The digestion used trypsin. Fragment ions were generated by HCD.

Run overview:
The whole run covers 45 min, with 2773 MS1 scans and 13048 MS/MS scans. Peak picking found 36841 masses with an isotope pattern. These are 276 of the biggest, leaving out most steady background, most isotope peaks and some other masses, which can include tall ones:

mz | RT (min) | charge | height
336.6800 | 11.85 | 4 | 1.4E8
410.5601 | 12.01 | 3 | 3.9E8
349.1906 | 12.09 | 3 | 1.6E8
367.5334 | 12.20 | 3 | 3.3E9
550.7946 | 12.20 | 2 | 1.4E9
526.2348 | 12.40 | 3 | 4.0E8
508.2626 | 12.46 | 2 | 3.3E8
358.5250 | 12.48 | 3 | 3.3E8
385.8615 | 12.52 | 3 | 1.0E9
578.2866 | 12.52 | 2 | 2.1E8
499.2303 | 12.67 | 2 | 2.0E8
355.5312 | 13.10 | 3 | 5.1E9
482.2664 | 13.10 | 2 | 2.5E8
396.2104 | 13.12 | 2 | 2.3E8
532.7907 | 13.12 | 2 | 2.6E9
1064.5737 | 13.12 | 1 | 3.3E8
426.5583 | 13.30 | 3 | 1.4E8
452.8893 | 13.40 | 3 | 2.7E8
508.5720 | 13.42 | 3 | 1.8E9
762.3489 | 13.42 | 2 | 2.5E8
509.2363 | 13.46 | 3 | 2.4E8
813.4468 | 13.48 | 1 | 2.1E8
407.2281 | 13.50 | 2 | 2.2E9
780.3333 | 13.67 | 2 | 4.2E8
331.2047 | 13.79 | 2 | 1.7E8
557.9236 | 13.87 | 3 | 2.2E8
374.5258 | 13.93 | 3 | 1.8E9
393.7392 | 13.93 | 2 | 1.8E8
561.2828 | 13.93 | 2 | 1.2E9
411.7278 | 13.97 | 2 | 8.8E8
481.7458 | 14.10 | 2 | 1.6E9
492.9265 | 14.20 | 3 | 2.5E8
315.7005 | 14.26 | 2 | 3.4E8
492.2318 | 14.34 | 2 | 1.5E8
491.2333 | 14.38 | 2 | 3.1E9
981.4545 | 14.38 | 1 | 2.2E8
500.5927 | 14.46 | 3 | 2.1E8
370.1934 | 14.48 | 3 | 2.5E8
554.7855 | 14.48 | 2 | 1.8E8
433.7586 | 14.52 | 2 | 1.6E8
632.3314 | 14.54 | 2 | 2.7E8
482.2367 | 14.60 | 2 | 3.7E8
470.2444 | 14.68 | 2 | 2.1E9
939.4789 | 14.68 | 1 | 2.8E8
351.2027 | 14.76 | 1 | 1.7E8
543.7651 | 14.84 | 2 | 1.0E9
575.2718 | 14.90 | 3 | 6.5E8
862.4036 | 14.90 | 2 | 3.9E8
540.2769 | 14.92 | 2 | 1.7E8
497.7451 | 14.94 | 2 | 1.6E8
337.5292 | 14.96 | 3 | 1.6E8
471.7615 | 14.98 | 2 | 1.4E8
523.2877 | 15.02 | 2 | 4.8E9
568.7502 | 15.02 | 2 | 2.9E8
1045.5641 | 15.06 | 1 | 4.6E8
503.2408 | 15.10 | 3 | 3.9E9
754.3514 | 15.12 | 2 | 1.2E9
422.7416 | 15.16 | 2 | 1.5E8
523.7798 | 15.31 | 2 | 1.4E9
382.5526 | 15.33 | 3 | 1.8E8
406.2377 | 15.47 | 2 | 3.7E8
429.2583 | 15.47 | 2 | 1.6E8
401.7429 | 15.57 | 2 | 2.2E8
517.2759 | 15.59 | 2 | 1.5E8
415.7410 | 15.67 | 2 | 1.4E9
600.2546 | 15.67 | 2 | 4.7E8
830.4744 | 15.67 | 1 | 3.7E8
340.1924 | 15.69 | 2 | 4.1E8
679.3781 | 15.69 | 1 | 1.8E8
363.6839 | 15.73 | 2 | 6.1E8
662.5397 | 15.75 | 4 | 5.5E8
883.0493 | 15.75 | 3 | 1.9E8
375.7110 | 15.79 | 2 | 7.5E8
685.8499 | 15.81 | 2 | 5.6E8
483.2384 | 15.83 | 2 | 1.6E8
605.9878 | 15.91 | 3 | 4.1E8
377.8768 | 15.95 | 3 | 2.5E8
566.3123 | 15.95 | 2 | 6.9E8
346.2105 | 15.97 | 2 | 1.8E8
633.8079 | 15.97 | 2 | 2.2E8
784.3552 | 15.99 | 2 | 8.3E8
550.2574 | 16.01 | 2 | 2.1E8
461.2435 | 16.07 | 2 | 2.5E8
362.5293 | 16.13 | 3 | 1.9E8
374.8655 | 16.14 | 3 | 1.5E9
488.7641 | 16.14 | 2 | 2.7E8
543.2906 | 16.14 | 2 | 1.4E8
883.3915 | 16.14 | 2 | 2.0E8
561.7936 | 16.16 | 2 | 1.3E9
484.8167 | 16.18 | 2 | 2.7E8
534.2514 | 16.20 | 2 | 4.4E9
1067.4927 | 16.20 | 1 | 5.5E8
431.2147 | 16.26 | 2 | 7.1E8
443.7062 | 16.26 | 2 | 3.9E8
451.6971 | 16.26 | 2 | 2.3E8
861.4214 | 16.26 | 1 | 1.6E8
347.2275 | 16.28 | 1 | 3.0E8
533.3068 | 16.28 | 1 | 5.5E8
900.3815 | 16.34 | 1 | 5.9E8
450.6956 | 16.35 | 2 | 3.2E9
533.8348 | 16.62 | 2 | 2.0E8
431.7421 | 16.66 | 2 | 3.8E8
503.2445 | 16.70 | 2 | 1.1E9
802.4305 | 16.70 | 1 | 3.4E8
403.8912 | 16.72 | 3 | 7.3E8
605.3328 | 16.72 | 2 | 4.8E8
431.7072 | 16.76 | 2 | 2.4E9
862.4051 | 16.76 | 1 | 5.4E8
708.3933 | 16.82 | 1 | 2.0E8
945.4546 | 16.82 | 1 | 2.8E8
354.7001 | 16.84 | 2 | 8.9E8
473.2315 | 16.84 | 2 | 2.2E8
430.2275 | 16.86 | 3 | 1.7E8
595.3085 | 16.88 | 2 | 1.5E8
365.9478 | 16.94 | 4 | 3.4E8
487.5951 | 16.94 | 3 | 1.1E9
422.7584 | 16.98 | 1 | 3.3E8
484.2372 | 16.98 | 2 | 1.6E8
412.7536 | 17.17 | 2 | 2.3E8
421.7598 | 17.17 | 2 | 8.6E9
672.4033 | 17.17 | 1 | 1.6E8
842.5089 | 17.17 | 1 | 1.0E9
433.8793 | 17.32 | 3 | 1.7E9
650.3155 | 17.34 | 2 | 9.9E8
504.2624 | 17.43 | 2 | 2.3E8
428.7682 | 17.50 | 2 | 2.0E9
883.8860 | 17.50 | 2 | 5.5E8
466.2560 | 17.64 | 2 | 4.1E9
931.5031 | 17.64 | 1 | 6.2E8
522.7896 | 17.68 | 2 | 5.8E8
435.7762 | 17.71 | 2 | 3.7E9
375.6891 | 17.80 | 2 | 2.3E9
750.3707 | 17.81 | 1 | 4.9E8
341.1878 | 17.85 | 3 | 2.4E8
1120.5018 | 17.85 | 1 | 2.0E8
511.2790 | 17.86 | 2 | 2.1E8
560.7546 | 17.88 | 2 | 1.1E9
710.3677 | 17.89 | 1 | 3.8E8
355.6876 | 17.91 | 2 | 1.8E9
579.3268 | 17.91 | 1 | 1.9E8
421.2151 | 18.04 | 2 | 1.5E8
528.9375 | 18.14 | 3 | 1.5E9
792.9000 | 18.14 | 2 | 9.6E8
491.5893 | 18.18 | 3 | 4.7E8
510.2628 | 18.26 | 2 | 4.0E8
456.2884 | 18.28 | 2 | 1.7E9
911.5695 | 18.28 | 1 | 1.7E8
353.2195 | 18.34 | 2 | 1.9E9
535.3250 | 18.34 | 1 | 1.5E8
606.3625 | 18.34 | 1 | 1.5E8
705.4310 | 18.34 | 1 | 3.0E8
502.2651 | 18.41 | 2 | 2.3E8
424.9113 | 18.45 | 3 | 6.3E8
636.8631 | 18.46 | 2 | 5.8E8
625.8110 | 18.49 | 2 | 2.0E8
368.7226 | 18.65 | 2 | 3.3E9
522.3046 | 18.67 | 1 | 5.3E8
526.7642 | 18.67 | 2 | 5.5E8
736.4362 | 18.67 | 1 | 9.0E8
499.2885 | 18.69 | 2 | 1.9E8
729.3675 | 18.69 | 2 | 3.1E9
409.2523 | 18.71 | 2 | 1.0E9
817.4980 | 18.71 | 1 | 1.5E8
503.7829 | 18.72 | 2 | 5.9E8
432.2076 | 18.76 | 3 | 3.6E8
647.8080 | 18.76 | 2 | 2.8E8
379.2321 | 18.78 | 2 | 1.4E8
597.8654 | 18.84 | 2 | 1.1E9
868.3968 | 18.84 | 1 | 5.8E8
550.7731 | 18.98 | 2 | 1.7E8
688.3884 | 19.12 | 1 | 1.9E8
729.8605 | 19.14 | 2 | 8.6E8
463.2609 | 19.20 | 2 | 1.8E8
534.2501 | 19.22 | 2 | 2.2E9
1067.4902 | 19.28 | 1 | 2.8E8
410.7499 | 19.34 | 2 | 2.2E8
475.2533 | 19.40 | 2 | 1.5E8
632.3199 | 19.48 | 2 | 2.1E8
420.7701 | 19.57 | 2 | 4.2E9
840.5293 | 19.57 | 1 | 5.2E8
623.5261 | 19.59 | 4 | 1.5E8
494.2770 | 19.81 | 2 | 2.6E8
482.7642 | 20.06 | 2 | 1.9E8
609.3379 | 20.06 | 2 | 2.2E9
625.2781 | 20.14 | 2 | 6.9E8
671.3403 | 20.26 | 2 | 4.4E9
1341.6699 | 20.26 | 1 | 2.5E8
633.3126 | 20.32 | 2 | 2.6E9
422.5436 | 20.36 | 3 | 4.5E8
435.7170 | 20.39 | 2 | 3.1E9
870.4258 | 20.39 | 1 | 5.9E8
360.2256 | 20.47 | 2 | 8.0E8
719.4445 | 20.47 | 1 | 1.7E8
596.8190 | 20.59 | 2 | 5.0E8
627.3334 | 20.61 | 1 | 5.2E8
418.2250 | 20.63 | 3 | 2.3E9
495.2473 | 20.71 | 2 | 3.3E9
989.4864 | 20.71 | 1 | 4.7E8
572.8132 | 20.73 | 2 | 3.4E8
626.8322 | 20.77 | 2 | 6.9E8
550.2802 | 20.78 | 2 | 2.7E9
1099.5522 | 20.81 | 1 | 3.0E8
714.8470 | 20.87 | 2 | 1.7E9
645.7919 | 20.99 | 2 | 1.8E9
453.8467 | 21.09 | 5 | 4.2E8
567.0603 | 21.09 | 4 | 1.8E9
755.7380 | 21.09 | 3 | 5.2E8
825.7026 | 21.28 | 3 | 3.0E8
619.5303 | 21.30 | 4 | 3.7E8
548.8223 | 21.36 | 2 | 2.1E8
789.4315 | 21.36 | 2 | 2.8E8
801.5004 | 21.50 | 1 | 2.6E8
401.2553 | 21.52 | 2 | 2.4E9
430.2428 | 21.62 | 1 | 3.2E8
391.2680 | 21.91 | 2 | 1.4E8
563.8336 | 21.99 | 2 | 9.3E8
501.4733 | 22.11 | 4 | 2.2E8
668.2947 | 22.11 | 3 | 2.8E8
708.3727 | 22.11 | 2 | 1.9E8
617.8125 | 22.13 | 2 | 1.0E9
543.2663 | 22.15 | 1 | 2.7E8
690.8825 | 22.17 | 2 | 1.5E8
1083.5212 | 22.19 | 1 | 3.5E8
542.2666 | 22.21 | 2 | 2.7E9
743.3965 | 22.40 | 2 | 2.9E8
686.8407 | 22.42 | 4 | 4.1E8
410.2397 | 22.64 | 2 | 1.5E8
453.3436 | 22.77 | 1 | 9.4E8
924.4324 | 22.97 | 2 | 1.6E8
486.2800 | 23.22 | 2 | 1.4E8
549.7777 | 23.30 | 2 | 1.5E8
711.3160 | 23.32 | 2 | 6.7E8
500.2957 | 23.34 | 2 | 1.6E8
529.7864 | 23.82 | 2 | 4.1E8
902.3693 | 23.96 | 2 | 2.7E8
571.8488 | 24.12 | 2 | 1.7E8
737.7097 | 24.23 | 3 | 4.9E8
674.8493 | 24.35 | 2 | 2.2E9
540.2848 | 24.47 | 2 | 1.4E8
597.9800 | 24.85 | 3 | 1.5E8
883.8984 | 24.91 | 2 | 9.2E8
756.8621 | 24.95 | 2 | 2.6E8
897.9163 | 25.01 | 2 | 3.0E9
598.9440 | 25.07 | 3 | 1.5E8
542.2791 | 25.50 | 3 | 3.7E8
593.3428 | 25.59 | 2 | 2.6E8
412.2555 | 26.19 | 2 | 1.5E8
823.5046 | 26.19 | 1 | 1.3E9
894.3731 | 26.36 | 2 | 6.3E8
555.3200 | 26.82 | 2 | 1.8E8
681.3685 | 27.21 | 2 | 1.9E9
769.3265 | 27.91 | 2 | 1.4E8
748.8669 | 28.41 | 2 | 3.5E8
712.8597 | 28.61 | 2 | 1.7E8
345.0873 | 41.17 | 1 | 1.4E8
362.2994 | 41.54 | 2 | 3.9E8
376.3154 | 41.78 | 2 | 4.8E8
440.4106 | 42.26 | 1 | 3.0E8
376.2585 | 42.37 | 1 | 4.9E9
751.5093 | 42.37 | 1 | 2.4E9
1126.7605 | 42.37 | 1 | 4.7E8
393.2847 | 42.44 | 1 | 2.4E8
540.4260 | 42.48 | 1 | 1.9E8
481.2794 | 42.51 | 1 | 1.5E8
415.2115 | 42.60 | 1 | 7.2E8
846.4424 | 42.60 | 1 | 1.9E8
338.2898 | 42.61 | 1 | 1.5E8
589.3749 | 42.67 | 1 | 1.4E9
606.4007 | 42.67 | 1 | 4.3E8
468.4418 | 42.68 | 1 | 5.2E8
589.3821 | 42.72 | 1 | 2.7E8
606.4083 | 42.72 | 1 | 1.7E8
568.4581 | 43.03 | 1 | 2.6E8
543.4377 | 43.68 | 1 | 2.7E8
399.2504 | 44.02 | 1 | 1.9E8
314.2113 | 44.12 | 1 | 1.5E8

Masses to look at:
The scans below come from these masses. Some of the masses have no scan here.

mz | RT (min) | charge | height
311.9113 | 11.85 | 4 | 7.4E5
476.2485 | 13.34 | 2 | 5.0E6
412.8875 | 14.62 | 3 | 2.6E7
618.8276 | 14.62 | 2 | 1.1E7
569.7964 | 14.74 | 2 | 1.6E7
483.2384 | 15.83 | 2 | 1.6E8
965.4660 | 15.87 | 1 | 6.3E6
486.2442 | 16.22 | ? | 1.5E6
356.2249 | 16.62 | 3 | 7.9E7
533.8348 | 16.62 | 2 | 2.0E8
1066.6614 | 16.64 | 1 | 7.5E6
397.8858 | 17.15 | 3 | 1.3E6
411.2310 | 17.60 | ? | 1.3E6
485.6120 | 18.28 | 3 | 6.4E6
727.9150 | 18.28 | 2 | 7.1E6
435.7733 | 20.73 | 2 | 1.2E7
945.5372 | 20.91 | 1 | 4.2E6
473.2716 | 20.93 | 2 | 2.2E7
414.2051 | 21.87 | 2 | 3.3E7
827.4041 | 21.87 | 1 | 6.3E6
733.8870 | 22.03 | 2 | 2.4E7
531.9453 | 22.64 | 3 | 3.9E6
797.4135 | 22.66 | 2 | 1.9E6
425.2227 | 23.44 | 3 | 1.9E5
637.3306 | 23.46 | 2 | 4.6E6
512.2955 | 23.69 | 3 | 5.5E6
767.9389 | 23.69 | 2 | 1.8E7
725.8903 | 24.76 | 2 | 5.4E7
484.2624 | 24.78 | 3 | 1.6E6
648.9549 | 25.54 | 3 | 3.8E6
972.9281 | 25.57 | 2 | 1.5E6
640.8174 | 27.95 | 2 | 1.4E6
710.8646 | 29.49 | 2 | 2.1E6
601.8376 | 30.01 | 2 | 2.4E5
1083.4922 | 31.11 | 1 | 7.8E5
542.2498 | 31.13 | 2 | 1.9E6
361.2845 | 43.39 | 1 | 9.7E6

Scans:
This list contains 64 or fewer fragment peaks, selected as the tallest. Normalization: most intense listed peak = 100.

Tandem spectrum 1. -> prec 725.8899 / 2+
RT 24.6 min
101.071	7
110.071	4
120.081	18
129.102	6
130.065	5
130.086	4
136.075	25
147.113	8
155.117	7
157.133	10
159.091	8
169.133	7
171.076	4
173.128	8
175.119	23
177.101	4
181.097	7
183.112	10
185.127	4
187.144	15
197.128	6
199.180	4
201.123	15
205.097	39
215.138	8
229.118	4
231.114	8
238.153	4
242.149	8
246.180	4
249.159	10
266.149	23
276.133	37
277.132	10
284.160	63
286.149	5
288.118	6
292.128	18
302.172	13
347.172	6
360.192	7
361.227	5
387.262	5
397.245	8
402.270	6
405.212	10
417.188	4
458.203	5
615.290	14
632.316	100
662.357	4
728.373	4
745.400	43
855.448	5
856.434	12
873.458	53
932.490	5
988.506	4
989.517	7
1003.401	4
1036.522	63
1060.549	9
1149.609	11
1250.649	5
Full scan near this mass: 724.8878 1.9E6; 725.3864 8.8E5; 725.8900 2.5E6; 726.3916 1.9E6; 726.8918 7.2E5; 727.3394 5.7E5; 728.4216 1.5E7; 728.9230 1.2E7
Peak identities: 632.316: y5, 284.160: b3-H2O, 1036.522: y8, 873.458: y7, 745.400: y6, 136.075: imm. Y, 175.119: y1, 292.128: int YQ, 187.144: int TL-CO, 201.123: b2, 615.290: y5-NH3, 302.172: b3, 856.434: y7-NH3, 1149.609: y9, 183.112: b2-H2O, 405.212: int LYQ, 215.138: int TL, 397.245: b4-H2O, 173.128: a2, 242.149: int QL, 101.071: imm. Q, 197.128: int TL-H2O, 458.203: int PTMQ, 286.149: y2-NH3, 1250.649: y10, 855.448: y7-H2O, 417.188: y3-NH3, 728.373: y6-NH3
Possible sequences:
- LSTLYQLPTMQR - very high, 99%

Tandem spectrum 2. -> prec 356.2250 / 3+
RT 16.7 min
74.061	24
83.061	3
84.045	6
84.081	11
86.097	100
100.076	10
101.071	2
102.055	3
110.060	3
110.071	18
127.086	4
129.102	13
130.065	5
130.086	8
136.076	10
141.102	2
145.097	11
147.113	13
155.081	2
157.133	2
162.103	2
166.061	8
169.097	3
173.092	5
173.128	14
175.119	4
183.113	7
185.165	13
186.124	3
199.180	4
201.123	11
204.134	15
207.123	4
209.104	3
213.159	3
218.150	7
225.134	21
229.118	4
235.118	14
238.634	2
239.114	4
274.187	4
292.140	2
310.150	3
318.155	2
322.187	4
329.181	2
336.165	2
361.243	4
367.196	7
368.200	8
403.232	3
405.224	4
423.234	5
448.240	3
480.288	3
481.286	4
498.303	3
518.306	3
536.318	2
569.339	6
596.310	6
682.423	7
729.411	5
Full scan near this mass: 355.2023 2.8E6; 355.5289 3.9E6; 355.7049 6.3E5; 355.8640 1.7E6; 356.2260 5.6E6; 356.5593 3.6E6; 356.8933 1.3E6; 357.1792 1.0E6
Peak identities: 86.097: imm. L/I, 74.061: y1^2+, 110.071: imm. H, 173.128: int TV-CO, 129.102: y1-H2O, 147.113: y1, 185.165: int VI-CO, 201.123: int TV, 145.097: a2, 84.081: imm. K-NH3, 130.086: y1-NH3, 682.423: y6, 183.113: int TV-H2O, 569.339: y5, 173.092: b2, 423.234: int LAHT, 322.187: int LAH, 239.114: int HT, 361.243: y3, 213.159: int VI, 498.303: y4, 310.150: int AHT, 480.288: y4-H2O, 209.104: int AH, 155.081: b2-H2O, 292.140: int AHT-H2O
Possible sequences:
- ATVILAHTIK - very high, 99%

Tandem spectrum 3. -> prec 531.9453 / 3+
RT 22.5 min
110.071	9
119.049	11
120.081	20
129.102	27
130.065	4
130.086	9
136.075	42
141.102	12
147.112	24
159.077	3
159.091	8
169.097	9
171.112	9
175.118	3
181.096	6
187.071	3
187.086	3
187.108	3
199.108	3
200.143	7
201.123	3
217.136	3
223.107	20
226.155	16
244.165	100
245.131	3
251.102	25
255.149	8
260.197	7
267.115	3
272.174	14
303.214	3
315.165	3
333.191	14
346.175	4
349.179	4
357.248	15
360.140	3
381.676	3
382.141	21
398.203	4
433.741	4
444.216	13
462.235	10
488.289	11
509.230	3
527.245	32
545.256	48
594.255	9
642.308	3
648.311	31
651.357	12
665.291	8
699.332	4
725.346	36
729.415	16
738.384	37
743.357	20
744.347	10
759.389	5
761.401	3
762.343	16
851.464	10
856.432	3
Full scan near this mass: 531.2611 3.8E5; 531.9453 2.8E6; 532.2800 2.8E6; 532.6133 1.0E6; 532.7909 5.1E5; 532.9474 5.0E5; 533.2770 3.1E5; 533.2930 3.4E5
Peak identities: 244.165: y2, 545.256: b5, 136.075: imm. Y, 738.384: y6, 725.346: b7-H2O, 527.245: b5-H2O, 129.102: y1-H2O, 251.102: int SY, 147.112: y1, 382.141: int SYM, 743.357: b7, 223.107: int SY-CO, 226.155: y2-H2O, 357.248: y3, 651.357: y5, 488.289: y4, 851.464: y7, 171.112: int TP-CO, 169.097: b2-NH3, 130.086: y1-NH3, 181.096: int TP-H2O, 187.071: int GE, 217.136: int ML-CO, 201.123: int LS, 642.308: b6, 199.108: int TP, 360.140: int EET, 856.432: b8, 159.077: int GE-CO, 245.131: int ML, 315.165: b3
Possible sequences:
- KGEETPTLSYMLPK - very high, 99%

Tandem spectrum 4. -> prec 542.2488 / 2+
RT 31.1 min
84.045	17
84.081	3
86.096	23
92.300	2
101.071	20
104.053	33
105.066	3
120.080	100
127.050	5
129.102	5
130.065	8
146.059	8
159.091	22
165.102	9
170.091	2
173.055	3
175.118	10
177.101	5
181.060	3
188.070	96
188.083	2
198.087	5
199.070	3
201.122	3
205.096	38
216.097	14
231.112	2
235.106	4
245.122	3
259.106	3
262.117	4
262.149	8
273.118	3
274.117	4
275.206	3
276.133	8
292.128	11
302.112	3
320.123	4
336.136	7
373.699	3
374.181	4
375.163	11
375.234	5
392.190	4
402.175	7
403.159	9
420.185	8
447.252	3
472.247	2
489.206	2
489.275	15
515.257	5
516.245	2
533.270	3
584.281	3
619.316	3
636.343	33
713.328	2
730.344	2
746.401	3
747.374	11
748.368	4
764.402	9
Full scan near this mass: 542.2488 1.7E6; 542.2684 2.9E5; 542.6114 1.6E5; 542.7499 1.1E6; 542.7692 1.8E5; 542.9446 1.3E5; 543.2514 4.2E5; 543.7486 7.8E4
Peak identities: 120.080: imm. F, 205.096: y1, 104.053: imm. M, 86.096: imm. L/I, 159.091: imm. W, 101.071: a1, 84.045: imm. Q-NH3, 216.097: b2, 292.128: int SGF, 403.159: b4-NH3, 420.185: b4, 402.175: b4-H2O, 336.136: y2, 198.087: b2-H2O, 515.257: b5-H2O, 274.117: int SGF-H2O, 392.190: a4, 533.270: b5, 245.122: a3, 273.118: b3, 199.070: b2-NH3, 201.122: int LS, 730.344: b7-H2O, 516.245: b5-NH3
Possible sequences:
- QSGFLSQMW - very high, 99%

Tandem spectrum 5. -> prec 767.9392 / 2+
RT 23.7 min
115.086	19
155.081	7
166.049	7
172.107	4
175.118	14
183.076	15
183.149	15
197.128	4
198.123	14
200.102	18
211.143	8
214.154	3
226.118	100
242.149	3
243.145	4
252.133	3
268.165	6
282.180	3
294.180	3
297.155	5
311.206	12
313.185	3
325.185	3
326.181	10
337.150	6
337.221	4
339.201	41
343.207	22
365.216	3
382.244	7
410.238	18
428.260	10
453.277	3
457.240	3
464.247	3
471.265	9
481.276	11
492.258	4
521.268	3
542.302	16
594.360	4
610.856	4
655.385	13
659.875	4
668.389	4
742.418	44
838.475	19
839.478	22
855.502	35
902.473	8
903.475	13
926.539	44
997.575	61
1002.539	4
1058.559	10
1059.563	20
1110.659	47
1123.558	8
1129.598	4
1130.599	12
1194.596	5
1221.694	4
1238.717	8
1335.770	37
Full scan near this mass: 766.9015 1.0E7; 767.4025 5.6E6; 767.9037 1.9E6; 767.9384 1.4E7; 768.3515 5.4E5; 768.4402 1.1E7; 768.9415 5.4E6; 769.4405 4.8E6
Peak identities: 997.575: y10, 1110.659: y11, 926.539: y9, 742.418: y7, 1335.770: y13, 855.502: y8, 343.207: y3, 838.475: y8-NH3, 200.102: b2, 542.302: y5, 183.076: b2-NH3, 175.118: y1, 655.385: y6, 481.276: int PQLAA, 326.181: y3-NH3, 471.265: y4, 1238.717: y12, 297.155: b3, 668.389: y13^2+, 1221.694: y12-NH3, 594.360: int PQLAAL, 610.856: y12-H2O^2+, 659.875: y13-NH3^2+, 172.107: a2, 313.185: int QLA, 242.149: int QL, 521.268: b5-NH3, 214.154: int QL-CO
Possible sequences:
- AQPQLAALSLAQPAR - very high, 99%
Probable second peptide in the scan: AGPLAGYPVVDM(+15.99)GIR, charge 2, m/z 766.40; its peaks: 226.118: b3, 339.201: b4, 410.238: b5, 492.258: y4, 902.473: y8

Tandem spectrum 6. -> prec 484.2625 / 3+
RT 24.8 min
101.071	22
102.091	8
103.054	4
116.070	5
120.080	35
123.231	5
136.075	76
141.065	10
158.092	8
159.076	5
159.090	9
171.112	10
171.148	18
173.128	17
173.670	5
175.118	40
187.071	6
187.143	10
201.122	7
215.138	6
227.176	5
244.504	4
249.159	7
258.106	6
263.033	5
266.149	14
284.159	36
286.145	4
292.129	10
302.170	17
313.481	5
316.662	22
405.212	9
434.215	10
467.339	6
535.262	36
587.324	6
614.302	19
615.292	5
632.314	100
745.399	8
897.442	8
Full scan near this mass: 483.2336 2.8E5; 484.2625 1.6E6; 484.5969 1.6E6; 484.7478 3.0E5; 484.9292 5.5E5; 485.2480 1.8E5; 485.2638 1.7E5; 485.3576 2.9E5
Same neutral mass as scan 1, in a different charge state and at about the same time. The peaks in common include scan 1's b2, b3, y1, y5 and y6.
Peak identities: 632.314: y5, 136.075: imm. Y, 175.118: y1, 535.262: y4, 284.159: b3-H2O, 101.071: imm. Q, 316.662: y5^2+, 614.302: y5-H2O, 173.128: a2, 302.170: b3, 292.129: int YQ, 187.143: int TL-CO, 434.215: y3, 405.212: int LYQ, 158.092: y1-NH3, 745.399: y6, 201.122: b2, 215.138: int TL, 615.292: y5-NH3
Possible sequences:
- LSTLYQLPTMQR - very high, 99%

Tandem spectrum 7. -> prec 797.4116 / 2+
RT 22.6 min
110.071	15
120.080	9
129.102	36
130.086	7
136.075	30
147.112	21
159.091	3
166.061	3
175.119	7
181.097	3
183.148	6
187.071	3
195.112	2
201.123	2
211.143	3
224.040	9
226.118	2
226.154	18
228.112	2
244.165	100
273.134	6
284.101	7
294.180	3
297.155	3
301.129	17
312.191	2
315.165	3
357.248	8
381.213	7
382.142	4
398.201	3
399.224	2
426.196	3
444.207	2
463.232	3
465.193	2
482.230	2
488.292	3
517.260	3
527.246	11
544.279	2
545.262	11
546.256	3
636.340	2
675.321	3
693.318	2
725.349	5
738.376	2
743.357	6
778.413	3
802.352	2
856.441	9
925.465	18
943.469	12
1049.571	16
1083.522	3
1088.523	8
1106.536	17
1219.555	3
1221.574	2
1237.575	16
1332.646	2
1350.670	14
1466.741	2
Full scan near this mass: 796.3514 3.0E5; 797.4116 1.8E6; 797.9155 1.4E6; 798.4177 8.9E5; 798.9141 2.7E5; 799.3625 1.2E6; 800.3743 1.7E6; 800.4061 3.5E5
The same neutral mass as scan 3, in a different charge state and at about the same time. Shared peaks include that scan's b5, b7, b8, y1, y2, y3, y4 and y6.
Peak identities: 244.165: y2, 129.102: y1-H2O, 136.075: imm. Y, 147.112: y1, 925.465: b9-H2O, 226.154: y2-H2O, 1106.536: b10, 1237.575: b11, 1049.571: y9, 1350.670: b12, 943.469: b9, 527.246: b5-H2O, 545.262: b5, 856.441: b8, 357.248: y3, 1088.523: b10-H2O, 130.086: y1-NH3, 183.148: int LP-CO, 743.357: b7, 725.349: b7-H2O, 382.142: int SYM, 315.165: b3, 517.260: a5, 294.180: int PTL-H2O, 488.292: y4, 211.143: int LP, 1219.555: b11-H2O, 297.155: b3-H2O, 187.071: int GE, 426.196: b4-H2O, 463.232: b9-H2O^2+, 312.191: int PTL, 399.224: int PTLS, 1332.646: b12-H2O, 738.376: y6, 201.123: int LS, 444.207: b4
Possible sequences:
- KGEETPTLSYMLPK - very high, 99%

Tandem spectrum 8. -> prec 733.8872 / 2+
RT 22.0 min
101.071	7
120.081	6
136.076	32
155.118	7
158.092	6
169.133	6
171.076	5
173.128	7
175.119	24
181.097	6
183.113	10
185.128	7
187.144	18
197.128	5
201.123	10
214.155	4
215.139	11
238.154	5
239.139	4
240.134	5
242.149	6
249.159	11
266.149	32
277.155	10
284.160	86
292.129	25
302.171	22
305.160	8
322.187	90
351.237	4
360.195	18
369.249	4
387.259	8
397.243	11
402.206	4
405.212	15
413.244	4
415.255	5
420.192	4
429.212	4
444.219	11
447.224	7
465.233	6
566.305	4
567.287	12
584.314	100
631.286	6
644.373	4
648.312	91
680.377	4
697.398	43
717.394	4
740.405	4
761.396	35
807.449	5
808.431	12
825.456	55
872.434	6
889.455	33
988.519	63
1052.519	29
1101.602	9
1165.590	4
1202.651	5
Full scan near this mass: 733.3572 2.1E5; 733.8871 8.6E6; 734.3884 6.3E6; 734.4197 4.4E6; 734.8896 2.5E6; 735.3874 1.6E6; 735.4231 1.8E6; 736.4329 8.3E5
Relative to scan 6, the neutral mass is about 15.99 Da heavier. The peaks in common include scan 6's b2, b3 and y1. Moved by the same mass: scan 6's y5 to 648.312, y6 to 761.396.
Peak identities: 584.314: y5-CH4SO, 648.312: y5, 284.160: b3-H2O, 988.519: y8-CH4SO, 825.456: y7-CH4SO, 697.398: y6-CH4SO, 761.396: y6, 889.455: y7, 136.076: imm. Y, 1052.519: y8, 175.119: y1, 302.171: b3, 405.212: int LYQ, 397.243: b4-H2O, 183.113: b2-H2O, 201.123: b2, 1101.602: y9-CH4SO, 387.259: a4, 101.071: imm. Q, 173.128: a2, 631.286: y5-NH3, 158.092: y1-NH3, 465.233: int STLY, 872.434: y7-NH3, 1202.651: y10-CH4SO, 415.255: b4
Possible sequences:
- LSTLYQLPTM(+15.99)QR - very high, 99%

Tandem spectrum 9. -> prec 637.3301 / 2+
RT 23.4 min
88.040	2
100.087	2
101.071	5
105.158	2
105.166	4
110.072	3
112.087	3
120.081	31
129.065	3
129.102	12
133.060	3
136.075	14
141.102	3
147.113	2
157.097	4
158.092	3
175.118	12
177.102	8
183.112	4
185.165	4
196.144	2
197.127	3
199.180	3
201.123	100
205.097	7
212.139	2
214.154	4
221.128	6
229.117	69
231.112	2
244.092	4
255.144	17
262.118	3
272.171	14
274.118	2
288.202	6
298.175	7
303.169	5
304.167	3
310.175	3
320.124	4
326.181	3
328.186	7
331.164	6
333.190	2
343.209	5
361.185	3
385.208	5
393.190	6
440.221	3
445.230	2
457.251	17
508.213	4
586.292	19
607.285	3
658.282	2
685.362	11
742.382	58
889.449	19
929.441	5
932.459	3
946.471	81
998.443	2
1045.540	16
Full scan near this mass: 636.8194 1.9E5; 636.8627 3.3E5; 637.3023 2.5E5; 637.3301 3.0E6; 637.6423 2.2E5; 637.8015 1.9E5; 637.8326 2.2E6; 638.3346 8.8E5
Peak identities: 201.123: a2, 946.471: y9, 229.117: b2, 742.382: y7, 120.081: imm. F, 586.292: y5, 889.449: y8, 457.251: y4, 255.144: y2-NH3, 1045.540: y10, 272.171: y2, 175.118: y1, 129.102: int VG-CO, 685.362: y6, 177.102: int GF-CO, 205.097: int GF, 328.186: b3, 343.209: y3, 385.208: b4, 929.441: y9-NH3, 157.097: int VG, 244.092: int EN, 326.181: y3-NH3, 361.185: int VGFG, 310.175: b3-H2O, 158.092: y1-NH3, 440.221: y4-NH3, 112.087: imm. R-NH3, 262.118: int GFG, 304.167: int VGF, 445.230: y8^2+, 88.040: a1
Possible sequences:
- DLVGFGVENAPR - very high, 99%

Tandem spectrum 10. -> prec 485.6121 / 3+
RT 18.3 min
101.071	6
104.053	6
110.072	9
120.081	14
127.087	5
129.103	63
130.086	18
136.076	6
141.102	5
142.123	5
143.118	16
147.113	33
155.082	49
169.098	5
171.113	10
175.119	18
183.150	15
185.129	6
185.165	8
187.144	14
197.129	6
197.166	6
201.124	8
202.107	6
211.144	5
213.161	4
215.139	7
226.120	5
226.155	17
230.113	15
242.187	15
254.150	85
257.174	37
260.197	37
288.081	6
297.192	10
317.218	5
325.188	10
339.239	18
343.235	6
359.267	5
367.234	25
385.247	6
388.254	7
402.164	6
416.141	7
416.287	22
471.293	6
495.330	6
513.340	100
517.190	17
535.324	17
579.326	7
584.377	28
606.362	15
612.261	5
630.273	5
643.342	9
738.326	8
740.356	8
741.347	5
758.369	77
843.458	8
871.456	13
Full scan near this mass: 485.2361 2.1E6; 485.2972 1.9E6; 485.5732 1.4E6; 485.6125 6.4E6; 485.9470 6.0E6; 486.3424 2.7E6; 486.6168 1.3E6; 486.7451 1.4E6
Peak identities: 513.340: y5, 254.150: int PGV, 758.369: b7, 129.103: y1-H2O, 155.082: int PG, 260.197: y2, 257.174: y5^2+, 147.113: y1, 584.377: y6, 367.234: int PGVL, 416.287: y4, 130.086: y1-NH3, 230.113: int TQ, 242.187: b2, 187.144: int IT-CO, 871.456: b8, 325.188: int APGV, 643.342: b6, 843.458: a8, 740.356: b7-H2O, 185.165: int VL-CO, 416.141: int QGDD, 215.139: int IT, 101.071: imm. Q, 288.081: int GDD, 197.129: int IT-H2O, 402.164: int TQGD, 343.235: b3, 185.129: int LA, 471.293: b4, 169.098: int AP, 226.120: int APG, 127.087: int PG-CO, 741.347: b7-NH3, 141.102: int AP-CO, 359.267: y3, 213.161: int VL
Possible sequences:
- KITQGDDLAPGVLK - very high, 99%

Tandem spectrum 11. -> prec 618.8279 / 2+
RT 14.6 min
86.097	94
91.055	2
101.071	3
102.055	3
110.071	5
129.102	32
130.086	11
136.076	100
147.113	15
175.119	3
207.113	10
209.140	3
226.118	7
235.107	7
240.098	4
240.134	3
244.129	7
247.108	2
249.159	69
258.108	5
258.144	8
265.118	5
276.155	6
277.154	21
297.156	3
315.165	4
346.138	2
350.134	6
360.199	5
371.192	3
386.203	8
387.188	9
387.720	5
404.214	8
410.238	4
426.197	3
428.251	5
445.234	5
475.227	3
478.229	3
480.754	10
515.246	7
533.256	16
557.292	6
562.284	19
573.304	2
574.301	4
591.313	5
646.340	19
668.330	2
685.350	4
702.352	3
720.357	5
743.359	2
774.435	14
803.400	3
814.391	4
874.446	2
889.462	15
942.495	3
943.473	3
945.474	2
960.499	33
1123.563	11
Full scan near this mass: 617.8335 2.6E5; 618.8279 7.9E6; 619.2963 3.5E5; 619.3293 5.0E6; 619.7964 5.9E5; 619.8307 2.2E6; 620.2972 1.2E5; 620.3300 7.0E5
Peak identities: 136.076: imm. Y, 86.097: imm. L/I, 249.159: a2, 960.499: y8, 129.102: y1-H2O, 277.154: b2, 562.284: y9^2+, 646.340: y5, 533.256: y4, 889.462: y7, 147.113: y1, 774.435: y6, 130.086: y1-NH3, 1123.563: y9, 480.754: y8^2+, 207.113: int YA-CO, 387.188: y3-NH3, 258.144: y2-H2O, 404.214: y3, 386.203: y3-H2O, 244.129: int DK, 515.246: y4-H2O, 235.107: int YA, 276.155: y2, 350.134: int YAD, 445.234: y7^2+, 428.251: int ADKL, 387.720: y6^2+, 258.108: int EQ, 591.313: b5, 240.098: int EQ-H2O, 315.165: int ADK, 101.071: imm. Q, 102.055: imm. E, 478.229: int YADK, 371.192: int LEQ, 942.495: y8-H2O, 573.304: b5-H2O
Possible sequences:
- IYADKLEQEK - very high, 99%
Probable second peptide in the scan: EYAATQVDGQR, charge 2, m/z 619.29; its peaks: 175.119: y1, 360.199: y3, 475.227: y4, 702.352: y6, 803.400: y7, 945.474: y9

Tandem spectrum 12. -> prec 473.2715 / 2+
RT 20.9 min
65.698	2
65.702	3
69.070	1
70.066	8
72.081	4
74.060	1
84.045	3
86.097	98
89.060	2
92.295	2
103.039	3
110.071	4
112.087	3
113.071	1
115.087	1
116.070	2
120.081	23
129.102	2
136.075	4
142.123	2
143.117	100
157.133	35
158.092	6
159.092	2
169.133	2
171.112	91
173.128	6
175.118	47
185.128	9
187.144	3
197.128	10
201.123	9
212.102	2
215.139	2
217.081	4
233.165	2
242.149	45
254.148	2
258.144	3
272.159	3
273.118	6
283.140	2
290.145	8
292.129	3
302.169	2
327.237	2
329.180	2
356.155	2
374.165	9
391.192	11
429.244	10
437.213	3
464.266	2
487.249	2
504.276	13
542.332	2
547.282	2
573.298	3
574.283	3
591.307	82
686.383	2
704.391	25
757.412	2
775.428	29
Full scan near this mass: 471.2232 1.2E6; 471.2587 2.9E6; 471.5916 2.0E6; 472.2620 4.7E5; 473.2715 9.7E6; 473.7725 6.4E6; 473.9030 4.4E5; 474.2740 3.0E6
Peak identities: 143.117: a2, 86.097: imm. L/I, 171.112: b2, 591.307: y5, 175.118: y1, 242.149: b3, 157.133: int LA-CO, 775.428: y7, 704.391: y6, 504.276: y4, 391.192: y3, 197.128: int LT-H2O, 374.165: y3-NH3, 201.123: int IS, 185.128: int LA, 290.145: y2, 173.128: int IS-CO, 158.092: y1-NH3, 273.118: y2-NH3, 217.081: int TD, 272.159: int AIS, 112.087: imm. R-NH3, 573.298: y5-H2O, 574.283: y5-NH3, 187.144: int LT-CO, 254.148: int AIS-H2O, 487.249: y4-NH3, 757.412: y7-H2O, 215.139: int LT, 464.266: parent-H2O^2+, 302.169: int SLT, 686.383: y6-H2O, 74.060: imm. T
Possible sequences:
- GLAISLTDR - very high, 99%

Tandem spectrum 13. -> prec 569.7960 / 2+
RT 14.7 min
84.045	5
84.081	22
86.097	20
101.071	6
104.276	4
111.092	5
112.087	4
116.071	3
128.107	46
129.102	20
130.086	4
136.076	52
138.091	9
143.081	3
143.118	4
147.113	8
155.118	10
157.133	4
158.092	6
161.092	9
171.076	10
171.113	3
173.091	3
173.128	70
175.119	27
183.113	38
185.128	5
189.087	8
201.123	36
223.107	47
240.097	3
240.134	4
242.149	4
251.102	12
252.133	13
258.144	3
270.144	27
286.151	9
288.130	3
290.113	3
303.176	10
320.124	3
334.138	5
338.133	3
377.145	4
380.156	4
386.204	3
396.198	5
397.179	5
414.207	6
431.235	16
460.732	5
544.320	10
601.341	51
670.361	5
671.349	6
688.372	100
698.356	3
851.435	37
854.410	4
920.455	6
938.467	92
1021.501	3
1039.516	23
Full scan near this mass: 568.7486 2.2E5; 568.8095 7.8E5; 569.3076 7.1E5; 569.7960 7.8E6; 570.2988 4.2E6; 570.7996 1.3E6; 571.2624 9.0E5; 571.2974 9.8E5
Peak identities: 688.372: y6, 938.467: y8, 173.128: a2, 136.076: imm. Y, 601.341: y5, 223.107: int SY-CO, 183.113: b2-H2O, 851.435: y7, 201.123: b2, 270.144: b3-H2O, 175.119: y1, 1039.516: y9, 86.097: imm. L/I, 431.235: y3, 251.102: int SY, 303.176: y2, 544.320: y4, 171.076: int TS-H2O, 286.151: y2-NH3, 161.092: int TS-CO, 189.087: int TS, 414.207: y3-NH3, 158.092: y1-NH3, 920.455: y8-H2O, 671.349: y6-NH3, 101.071: imm. Q, 84.045: imm. Q-NH3, 460.732: y8-H2O^2+, 670.361: y6-H2O, 240.134: int SGL-H2O, 143.118: int GL-CO, 112.087: imm. R-NH3, 242.149: int LQ, 1021.501: y9-H2O, 320.124: int SYS-H2O, 258.144: int SGL, 386.204: int SGLQ, 171.113: int GL, 338.133: int SYS
Possible sequences:
- VTSYSGLQQR - very high, 99%

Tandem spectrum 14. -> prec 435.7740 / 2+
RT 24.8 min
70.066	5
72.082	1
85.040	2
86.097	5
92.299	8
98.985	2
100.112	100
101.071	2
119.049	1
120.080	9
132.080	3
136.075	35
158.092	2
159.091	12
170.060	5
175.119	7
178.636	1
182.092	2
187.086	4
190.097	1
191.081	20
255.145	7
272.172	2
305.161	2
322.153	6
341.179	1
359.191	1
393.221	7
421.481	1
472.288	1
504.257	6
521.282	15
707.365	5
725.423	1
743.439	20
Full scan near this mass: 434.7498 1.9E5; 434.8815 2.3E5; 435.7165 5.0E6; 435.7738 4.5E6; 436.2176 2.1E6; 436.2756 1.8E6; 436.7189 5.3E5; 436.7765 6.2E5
Peak identities: -
Possible sequences: none found

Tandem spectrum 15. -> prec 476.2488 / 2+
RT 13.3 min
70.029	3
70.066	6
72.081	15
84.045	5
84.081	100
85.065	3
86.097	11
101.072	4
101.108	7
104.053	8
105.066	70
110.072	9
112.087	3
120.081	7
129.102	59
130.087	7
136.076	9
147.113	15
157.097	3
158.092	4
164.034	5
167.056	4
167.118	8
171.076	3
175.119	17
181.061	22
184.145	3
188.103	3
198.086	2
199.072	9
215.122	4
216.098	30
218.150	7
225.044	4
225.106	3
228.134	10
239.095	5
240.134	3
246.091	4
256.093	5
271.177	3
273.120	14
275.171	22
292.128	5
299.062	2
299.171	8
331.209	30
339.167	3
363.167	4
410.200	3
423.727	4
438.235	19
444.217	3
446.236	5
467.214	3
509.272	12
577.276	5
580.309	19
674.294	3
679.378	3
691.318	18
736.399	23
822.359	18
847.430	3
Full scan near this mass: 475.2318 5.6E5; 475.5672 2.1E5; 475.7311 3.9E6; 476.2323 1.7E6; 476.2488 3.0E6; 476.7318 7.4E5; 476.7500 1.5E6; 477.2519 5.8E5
Peak identities: 84.081: imm. K-NH3, 129.102: y1-H2O, 216.098: b2, 736.399: y8, 275.171: y3, 438.235: y4, 580.309: y6, 72.081: imm. V, 147.113: y1, 273.120: b3, 509.272: y5, 228.134: int GVA, 199.072: b2-NH3, 136.076: imm. Y, 299.171: int GVAA, 101.108: imm. K, 218.150: y2, 130.087: y1-NH3, 292.128: int AYG, 84.045: imm. Q-NH3, 256.093: b3-NH3, 363.167: int AAYG, 101.072: imm. Q, 188.103: a2, 679.378: y7, 847.430: y9-NH3, 198.086: b2-H2O
Possible sequences:
- SQGVAAYGAK - very high, 99%
Probable second peptide in the scan: KMNMDGVR, charge 2, m/z 475.73; its peaks: 175.119: y1, 331.209: y3, 446.236: y4, 577.276: y5, 691.318: y6, 822.359: y7

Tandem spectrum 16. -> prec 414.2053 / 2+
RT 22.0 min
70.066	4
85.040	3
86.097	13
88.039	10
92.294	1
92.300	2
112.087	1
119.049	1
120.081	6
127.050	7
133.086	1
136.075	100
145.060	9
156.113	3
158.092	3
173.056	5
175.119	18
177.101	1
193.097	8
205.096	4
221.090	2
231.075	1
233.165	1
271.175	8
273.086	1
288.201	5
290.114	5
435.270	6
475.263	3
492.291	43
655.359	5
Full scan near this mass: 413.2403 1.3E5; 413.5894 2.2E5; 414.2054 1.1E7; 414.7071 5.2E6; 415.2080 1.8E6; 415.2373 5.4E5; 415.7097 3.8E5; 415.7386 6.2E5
Peak identities: 136.075: imm. Y, 492.291: y4, 175.119: y1, 86.097: imm. L/I, 88.039: a1, 145.060: a2, 271.175: y2-NH3, 193.097: int GY-CO, 435.270: y3, 120.081: imm. F, 288.201: y2, 173.056: b2, 655.359: y5, 205.096: int GF, 158.092: y1-NH3, 475.263: y4-NH3, 221.090: int GY, 177.101: int GF-CO, 112.087: imm. R-NH3
Possible sequences:
- DGYGFLR - very high, 99%

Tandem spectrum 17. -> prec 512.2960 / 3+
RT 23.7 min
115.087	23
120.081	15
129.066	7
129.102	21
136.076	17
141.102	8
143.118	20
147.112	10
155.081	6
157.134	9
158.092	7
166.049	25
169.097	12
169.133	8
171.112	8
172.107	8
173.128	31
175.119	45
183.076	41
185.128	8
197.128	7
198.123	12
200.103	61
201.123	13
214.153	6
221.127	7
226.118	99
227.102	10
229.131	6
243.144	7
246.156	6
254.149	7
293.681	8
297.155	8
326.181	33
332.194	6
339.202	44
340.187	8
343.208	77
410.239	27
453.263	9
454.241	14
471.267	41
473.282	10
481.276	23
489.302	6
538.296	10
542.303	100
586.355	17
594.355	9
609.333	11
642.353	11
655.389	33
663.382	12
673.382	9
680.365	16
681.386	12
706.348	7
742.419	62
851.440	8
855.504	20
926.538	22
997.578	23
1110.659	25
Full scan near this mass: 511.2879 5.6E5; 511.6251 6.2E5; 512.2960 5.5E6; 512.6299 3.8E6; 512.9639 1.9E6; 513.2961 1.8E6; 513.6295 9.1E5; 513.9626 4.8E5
The same neutral mass as scan 5, in a different charge state and at about the same time. Recurring here: scan 5's y4, y5, y6, y7, y8, y9, y10 and y11.
Peak identities: 542.303: y5, 226.118: int QP, 343.208: y3, 742.419: y7, 200.103: b2, 175.119: y1, 339.202: int PQL, 183.076: b2-NH3, 471.267: y4, 326.181: y3-NH3, 655.389: y6, 173.128: int LS-CO, 410.239: int PQLA, 1110.659: y11, 997.578: y10, 481.276: int PQLAA, 926.538: y9, 855.504: y8, 680.365: b7, 454.241: y4-NH3, 201.123: int LS, 198.123: int QP-CO, 169.097: int PA, 609.333: b6, 538.296: b5, 594.355: int PQLAAL, 157.134: int LA-CO, 172.107: y3^2+, 141.102: int PA-CO, 185.128: int LA, 297.155: b3, 158.092: y1-NH3, 246.156: y2, 229.131: y2-NH3
Possible sequences:
- AQPQLAALSLAQPAR - very high, 99%

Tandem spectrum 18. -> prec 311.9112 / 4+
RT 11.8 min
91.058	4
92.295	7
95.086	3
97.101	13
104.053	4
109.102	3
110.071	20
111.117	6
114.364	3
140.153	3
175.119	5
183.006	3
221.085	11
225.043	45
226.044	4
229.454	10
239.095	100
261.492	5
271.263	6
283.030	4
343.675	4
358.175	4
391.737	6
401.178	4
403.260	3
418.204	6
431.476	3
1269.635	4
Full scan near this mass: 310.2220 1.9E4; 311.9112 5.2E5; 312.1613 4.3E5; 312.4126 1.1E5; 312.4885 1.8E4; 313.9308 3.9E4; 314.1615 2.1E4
Peak identities: -
Possible sequences: no peptide assigned

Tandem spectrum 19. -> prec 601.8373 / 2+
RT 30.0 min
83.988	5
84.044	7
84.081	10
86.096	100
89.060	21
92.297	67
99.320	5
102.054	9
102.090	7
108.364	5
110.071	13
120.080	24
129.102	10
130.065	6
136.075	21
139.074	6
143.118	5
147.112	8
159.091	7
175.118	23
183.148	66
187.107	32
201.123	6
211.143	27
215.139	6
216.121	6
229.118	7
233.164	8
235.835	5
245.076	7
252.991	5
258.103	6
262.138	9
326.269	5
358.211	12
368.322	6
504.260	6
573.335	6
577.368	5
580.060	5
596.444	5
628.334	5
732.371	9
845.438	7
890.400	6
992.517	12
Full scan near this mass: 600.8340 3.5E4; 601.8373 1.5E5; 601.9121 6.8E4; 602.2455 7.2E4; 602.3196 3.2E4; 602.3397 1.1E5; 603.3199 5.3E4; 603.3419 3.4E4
Peak identities: 86.096: imm. L/I, 183.148: a2, 211.143: b2, 120.080: imm. F, 992.517: y8, 358.211: b3, 129.102: y1-H2O, 84.081: imm. K-NH3, 262.138: y2, 102.054: imm. E, 732.371: y6, 147.112: y1, 245.076: int DE, 229.118: int LD, 84.044: imm. E-H2O, 201.123: int LD-CO, 504.260: y4
Possible sequences:
- PLFLLDEIDK - very high, 99%

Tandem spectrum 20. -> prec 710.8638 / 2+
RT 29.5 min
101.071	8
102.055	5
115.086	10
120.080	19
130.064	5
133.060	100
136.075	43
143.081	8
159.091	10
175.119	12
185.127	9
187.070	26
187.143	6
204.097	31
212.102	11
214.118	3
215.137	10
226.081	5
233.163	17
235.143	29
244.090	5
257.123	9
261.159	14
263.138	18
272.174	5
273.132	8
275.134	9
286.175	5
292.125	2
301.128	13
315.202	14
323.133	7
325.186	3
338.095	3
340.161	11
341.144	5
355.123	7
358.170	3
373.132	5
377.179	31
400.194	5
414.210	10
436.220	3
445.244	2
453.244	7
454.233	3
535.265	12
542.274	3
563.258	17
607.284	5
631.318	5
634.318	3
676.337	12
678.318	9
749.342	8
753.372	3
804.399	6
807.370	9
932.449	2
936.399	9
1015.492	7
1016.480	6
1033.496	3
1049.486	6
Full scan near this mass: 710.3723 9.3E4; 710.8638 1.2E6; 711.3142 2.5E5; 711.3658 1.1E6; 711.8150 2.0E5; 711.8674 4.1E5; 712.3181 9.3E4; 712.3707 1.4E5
Peak identities: -
Possible sequences: unknown

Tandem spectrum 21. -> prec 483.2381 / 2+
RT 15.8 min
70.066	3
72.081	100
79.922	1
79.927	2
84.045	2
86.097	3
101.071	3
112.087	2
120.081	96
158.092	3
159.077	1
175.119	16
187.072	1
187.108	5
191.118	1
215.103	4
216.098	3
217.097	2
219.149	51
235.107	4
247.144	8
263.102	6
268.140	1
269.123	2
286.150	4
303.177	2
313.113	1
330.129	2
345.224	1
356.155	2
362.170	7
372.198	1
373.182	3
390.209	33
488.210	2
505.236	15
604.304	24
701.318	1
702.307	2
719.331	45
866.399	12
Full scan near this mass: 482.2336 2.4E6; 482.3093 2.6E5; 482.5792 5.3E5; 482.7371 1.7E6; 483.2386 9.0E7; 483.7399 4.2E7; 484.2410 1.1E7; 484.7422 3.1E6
Peak identities: 72.081: imm. V, 120.081: imm. F, 219.149: a2, 719.331: y6, 390.209: y3, 604.304: y5, 175.119: y1, 505.236: y4, 866.399: y7, 247.144: b2, 362.170: b3, 263.102: int FD, 187.108: int DV-CO, 235.107: int FD-CO, 286.150: y2-NH3, 215.103: int DV, 373.182: y3-NH3, 101.071: imm. Q, 216.098: int SQ, 158.092: y1-NH3, 330.129: int DVD, 702.307: y6-NH3, 488.210: y4-NH3, 84.045: imm. Q-NH3, 303.177: y2, 112.087: imm. R-NH3, 701.318: y6-H2O, 372.198: y3-H2O
Possible sequences:
- VFDVDSQR - very high, 99%

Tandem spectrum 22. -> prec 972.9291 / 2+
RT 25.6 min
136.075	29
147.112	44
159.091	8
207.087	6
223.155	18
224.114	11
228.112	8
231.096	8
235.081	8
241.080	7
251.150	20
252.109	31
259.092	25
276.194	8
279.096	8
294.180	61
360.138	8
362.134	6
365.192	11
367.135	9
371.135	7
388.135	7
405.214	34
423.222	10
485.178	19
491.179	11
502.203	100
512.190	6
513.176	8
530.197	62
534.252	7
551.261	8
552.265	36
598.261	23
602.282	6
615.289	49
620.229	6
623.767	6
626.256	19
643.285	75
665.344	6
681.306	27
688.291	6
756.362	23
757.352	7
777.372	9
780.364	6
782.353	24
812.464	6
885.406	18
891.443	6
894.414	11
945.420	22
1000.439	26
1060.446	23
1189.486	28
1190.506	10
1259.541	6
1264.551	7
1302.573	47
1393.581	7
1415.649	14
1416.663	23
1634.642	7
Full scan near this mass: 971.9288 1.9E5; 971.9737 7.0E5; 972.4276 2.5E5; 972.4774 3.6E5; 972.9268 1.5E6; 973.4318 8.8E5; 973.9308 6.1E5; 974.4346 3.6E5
Peak identities: 502.203: a4, 643.285: b5, 530.197: b4, 294.180: y2, 615.289: a5, 1302.573: y10, 147.112: y1, 552.265: y4, 405.214: y3-H2O, 252.109: int NH, 136.075: imm. Y, 1189.486: y9, 681.306: y5, 1000.439: b8, 259.092: int EE, 782.353: y6, 1416.663: y11 isotope, 756.362: b6, 1060.446: y8, 945.420: y7, 251.150: int HL, 626.256: b5-NH3, 223.155: int HL-CO, 885.406: b7, 1415.649: y11, 224.114: int NH-CO, 365.192: int NHL, 423.222: y3, 367.135: int DNH, 231.096: int TE, 279.096: b2, 360.138: int TEE, 513.176: b4-NH3, 1393.581: b11, 241.080: int EE-H2O, 534.252: y4-H2O, 1264.551: b10, 388.135: int EEE, 1634.642: b13-NH3, 688.291: b11-H2O^2+, 623.767: b10-H2O^2+, 512.190: b4-H2O
Possible sequences:
- YDNHLLEDYTEEEFK - very high, 99%

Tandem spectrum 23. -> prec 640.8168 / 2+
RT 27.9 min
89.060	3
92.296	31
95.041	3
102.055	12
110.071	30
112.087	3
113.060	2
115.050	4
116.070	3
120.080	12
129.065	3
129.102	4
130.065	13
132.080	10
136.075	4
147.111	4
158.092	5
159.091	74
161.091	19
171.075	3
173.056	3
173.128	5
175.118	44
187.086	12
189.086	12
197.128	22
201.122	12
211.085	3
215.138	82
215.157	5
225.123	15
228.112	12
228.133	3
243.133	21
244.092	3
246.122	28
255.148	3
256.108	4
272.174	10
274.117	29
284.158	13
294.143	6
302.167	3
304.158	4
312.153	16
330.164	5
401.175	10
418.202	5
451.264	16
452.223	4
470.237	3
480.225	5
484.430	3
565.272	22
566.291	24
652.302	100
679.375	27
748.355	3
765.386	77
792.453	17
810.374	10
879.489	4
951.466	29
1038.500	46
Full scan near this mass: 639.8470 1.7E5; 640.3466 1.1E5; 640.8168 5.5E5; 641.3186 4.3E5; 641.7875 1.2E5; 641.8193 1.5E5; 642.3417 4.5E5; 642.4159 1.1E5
Peak identities: 652.302: y5, 215.138: a2, 765.386: y6, 159.091: imm. W, 1038.500: y8, 175.118: y1, 274.117: int SW, 951.466: y7, 246.122: int SW-CO, 565.272: y4, 243.133: b2, 312.153: b3-H2O, 225.123: b2-H2O, 102.055: a1, 120.080: imm. F, 201.122: int LS, 401.175: y3-NH3, 173.128: int LS-CO, 330.164: b3, 158.092: y1-NH3, 418.202: y3, 304.158: y2, 256.108: int SW-H2O, 244.092: int NE, 748.355: y6-NH3, 112.087: imm. R-NH3, 302.167: a3
Possible sequences:
- ELSWLSFNER - very high, 99%

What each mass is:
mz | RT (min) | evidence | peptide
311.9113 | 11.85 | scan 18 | no label
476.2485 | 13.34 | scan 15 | SQGVAAYGAK
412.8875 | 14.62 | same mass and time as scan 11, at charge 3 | IYADKLEQEK
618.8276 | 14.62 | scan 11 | IYADKLEQEK
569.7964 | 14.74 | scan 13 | VTSYSGLQQR
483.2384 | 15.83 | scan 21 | VFDVDSQR
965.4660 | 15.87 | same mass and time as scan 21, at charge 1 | VFDVDSQR
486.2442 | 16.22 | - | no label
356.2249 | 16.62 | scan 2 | ATVILAHTIK
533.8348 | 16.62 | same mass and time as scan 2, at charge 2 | ATVILAHTIK
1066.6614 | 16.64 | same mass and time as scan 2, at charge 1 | ATVILAHTIK
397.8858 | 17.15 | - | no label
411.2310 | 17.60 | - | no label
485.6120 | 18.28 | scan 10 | KITQGDDLAPGVLK
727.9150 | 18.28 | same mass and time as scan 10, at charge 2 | KITQGDDLAPGVLK
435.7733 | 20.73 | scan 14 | no label
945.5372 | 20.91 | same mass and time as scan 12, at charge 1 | GLAISLTDR
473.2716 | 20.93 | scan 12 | GLAISLTDR
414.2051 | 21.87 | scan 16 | DGYGFLR
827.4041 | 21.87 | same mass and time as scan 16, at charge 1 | DGYGFLR
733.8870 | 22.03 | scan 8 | LSTLYQLPTM(+15.99)QR
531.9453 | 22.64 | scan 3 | KGEETPTLSYMLPK
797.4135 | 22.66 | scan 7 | KGEETPTLSYMLPK
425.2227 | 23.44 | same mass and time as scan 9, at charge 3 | DLVGFGVENAPR
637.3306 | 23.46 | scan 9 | DLVGFGVENAPR
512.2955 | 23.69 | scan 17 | AQPQLAALSLAQPAR
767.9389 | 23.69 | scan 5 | AQPQLAALSLAQPAR
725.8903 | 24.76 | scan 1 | LSTLYQLPTMQR
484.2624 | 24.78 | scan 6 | LSTLYQLPTMQR
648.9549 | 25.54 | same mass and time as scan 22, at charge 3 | YDNHLLEDYTEEEFK
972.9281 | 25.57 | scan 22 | YDNHLLEDYTEEEFK
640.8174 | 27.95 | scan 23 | ELSWLSFNER
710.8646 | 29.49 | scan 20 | no label
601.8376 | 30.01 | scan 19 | PLFLLDEIDK
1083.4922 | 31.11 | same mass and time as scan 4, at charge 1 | QSGFLSQMW
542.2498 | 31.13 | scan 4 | QSGFLSQMW
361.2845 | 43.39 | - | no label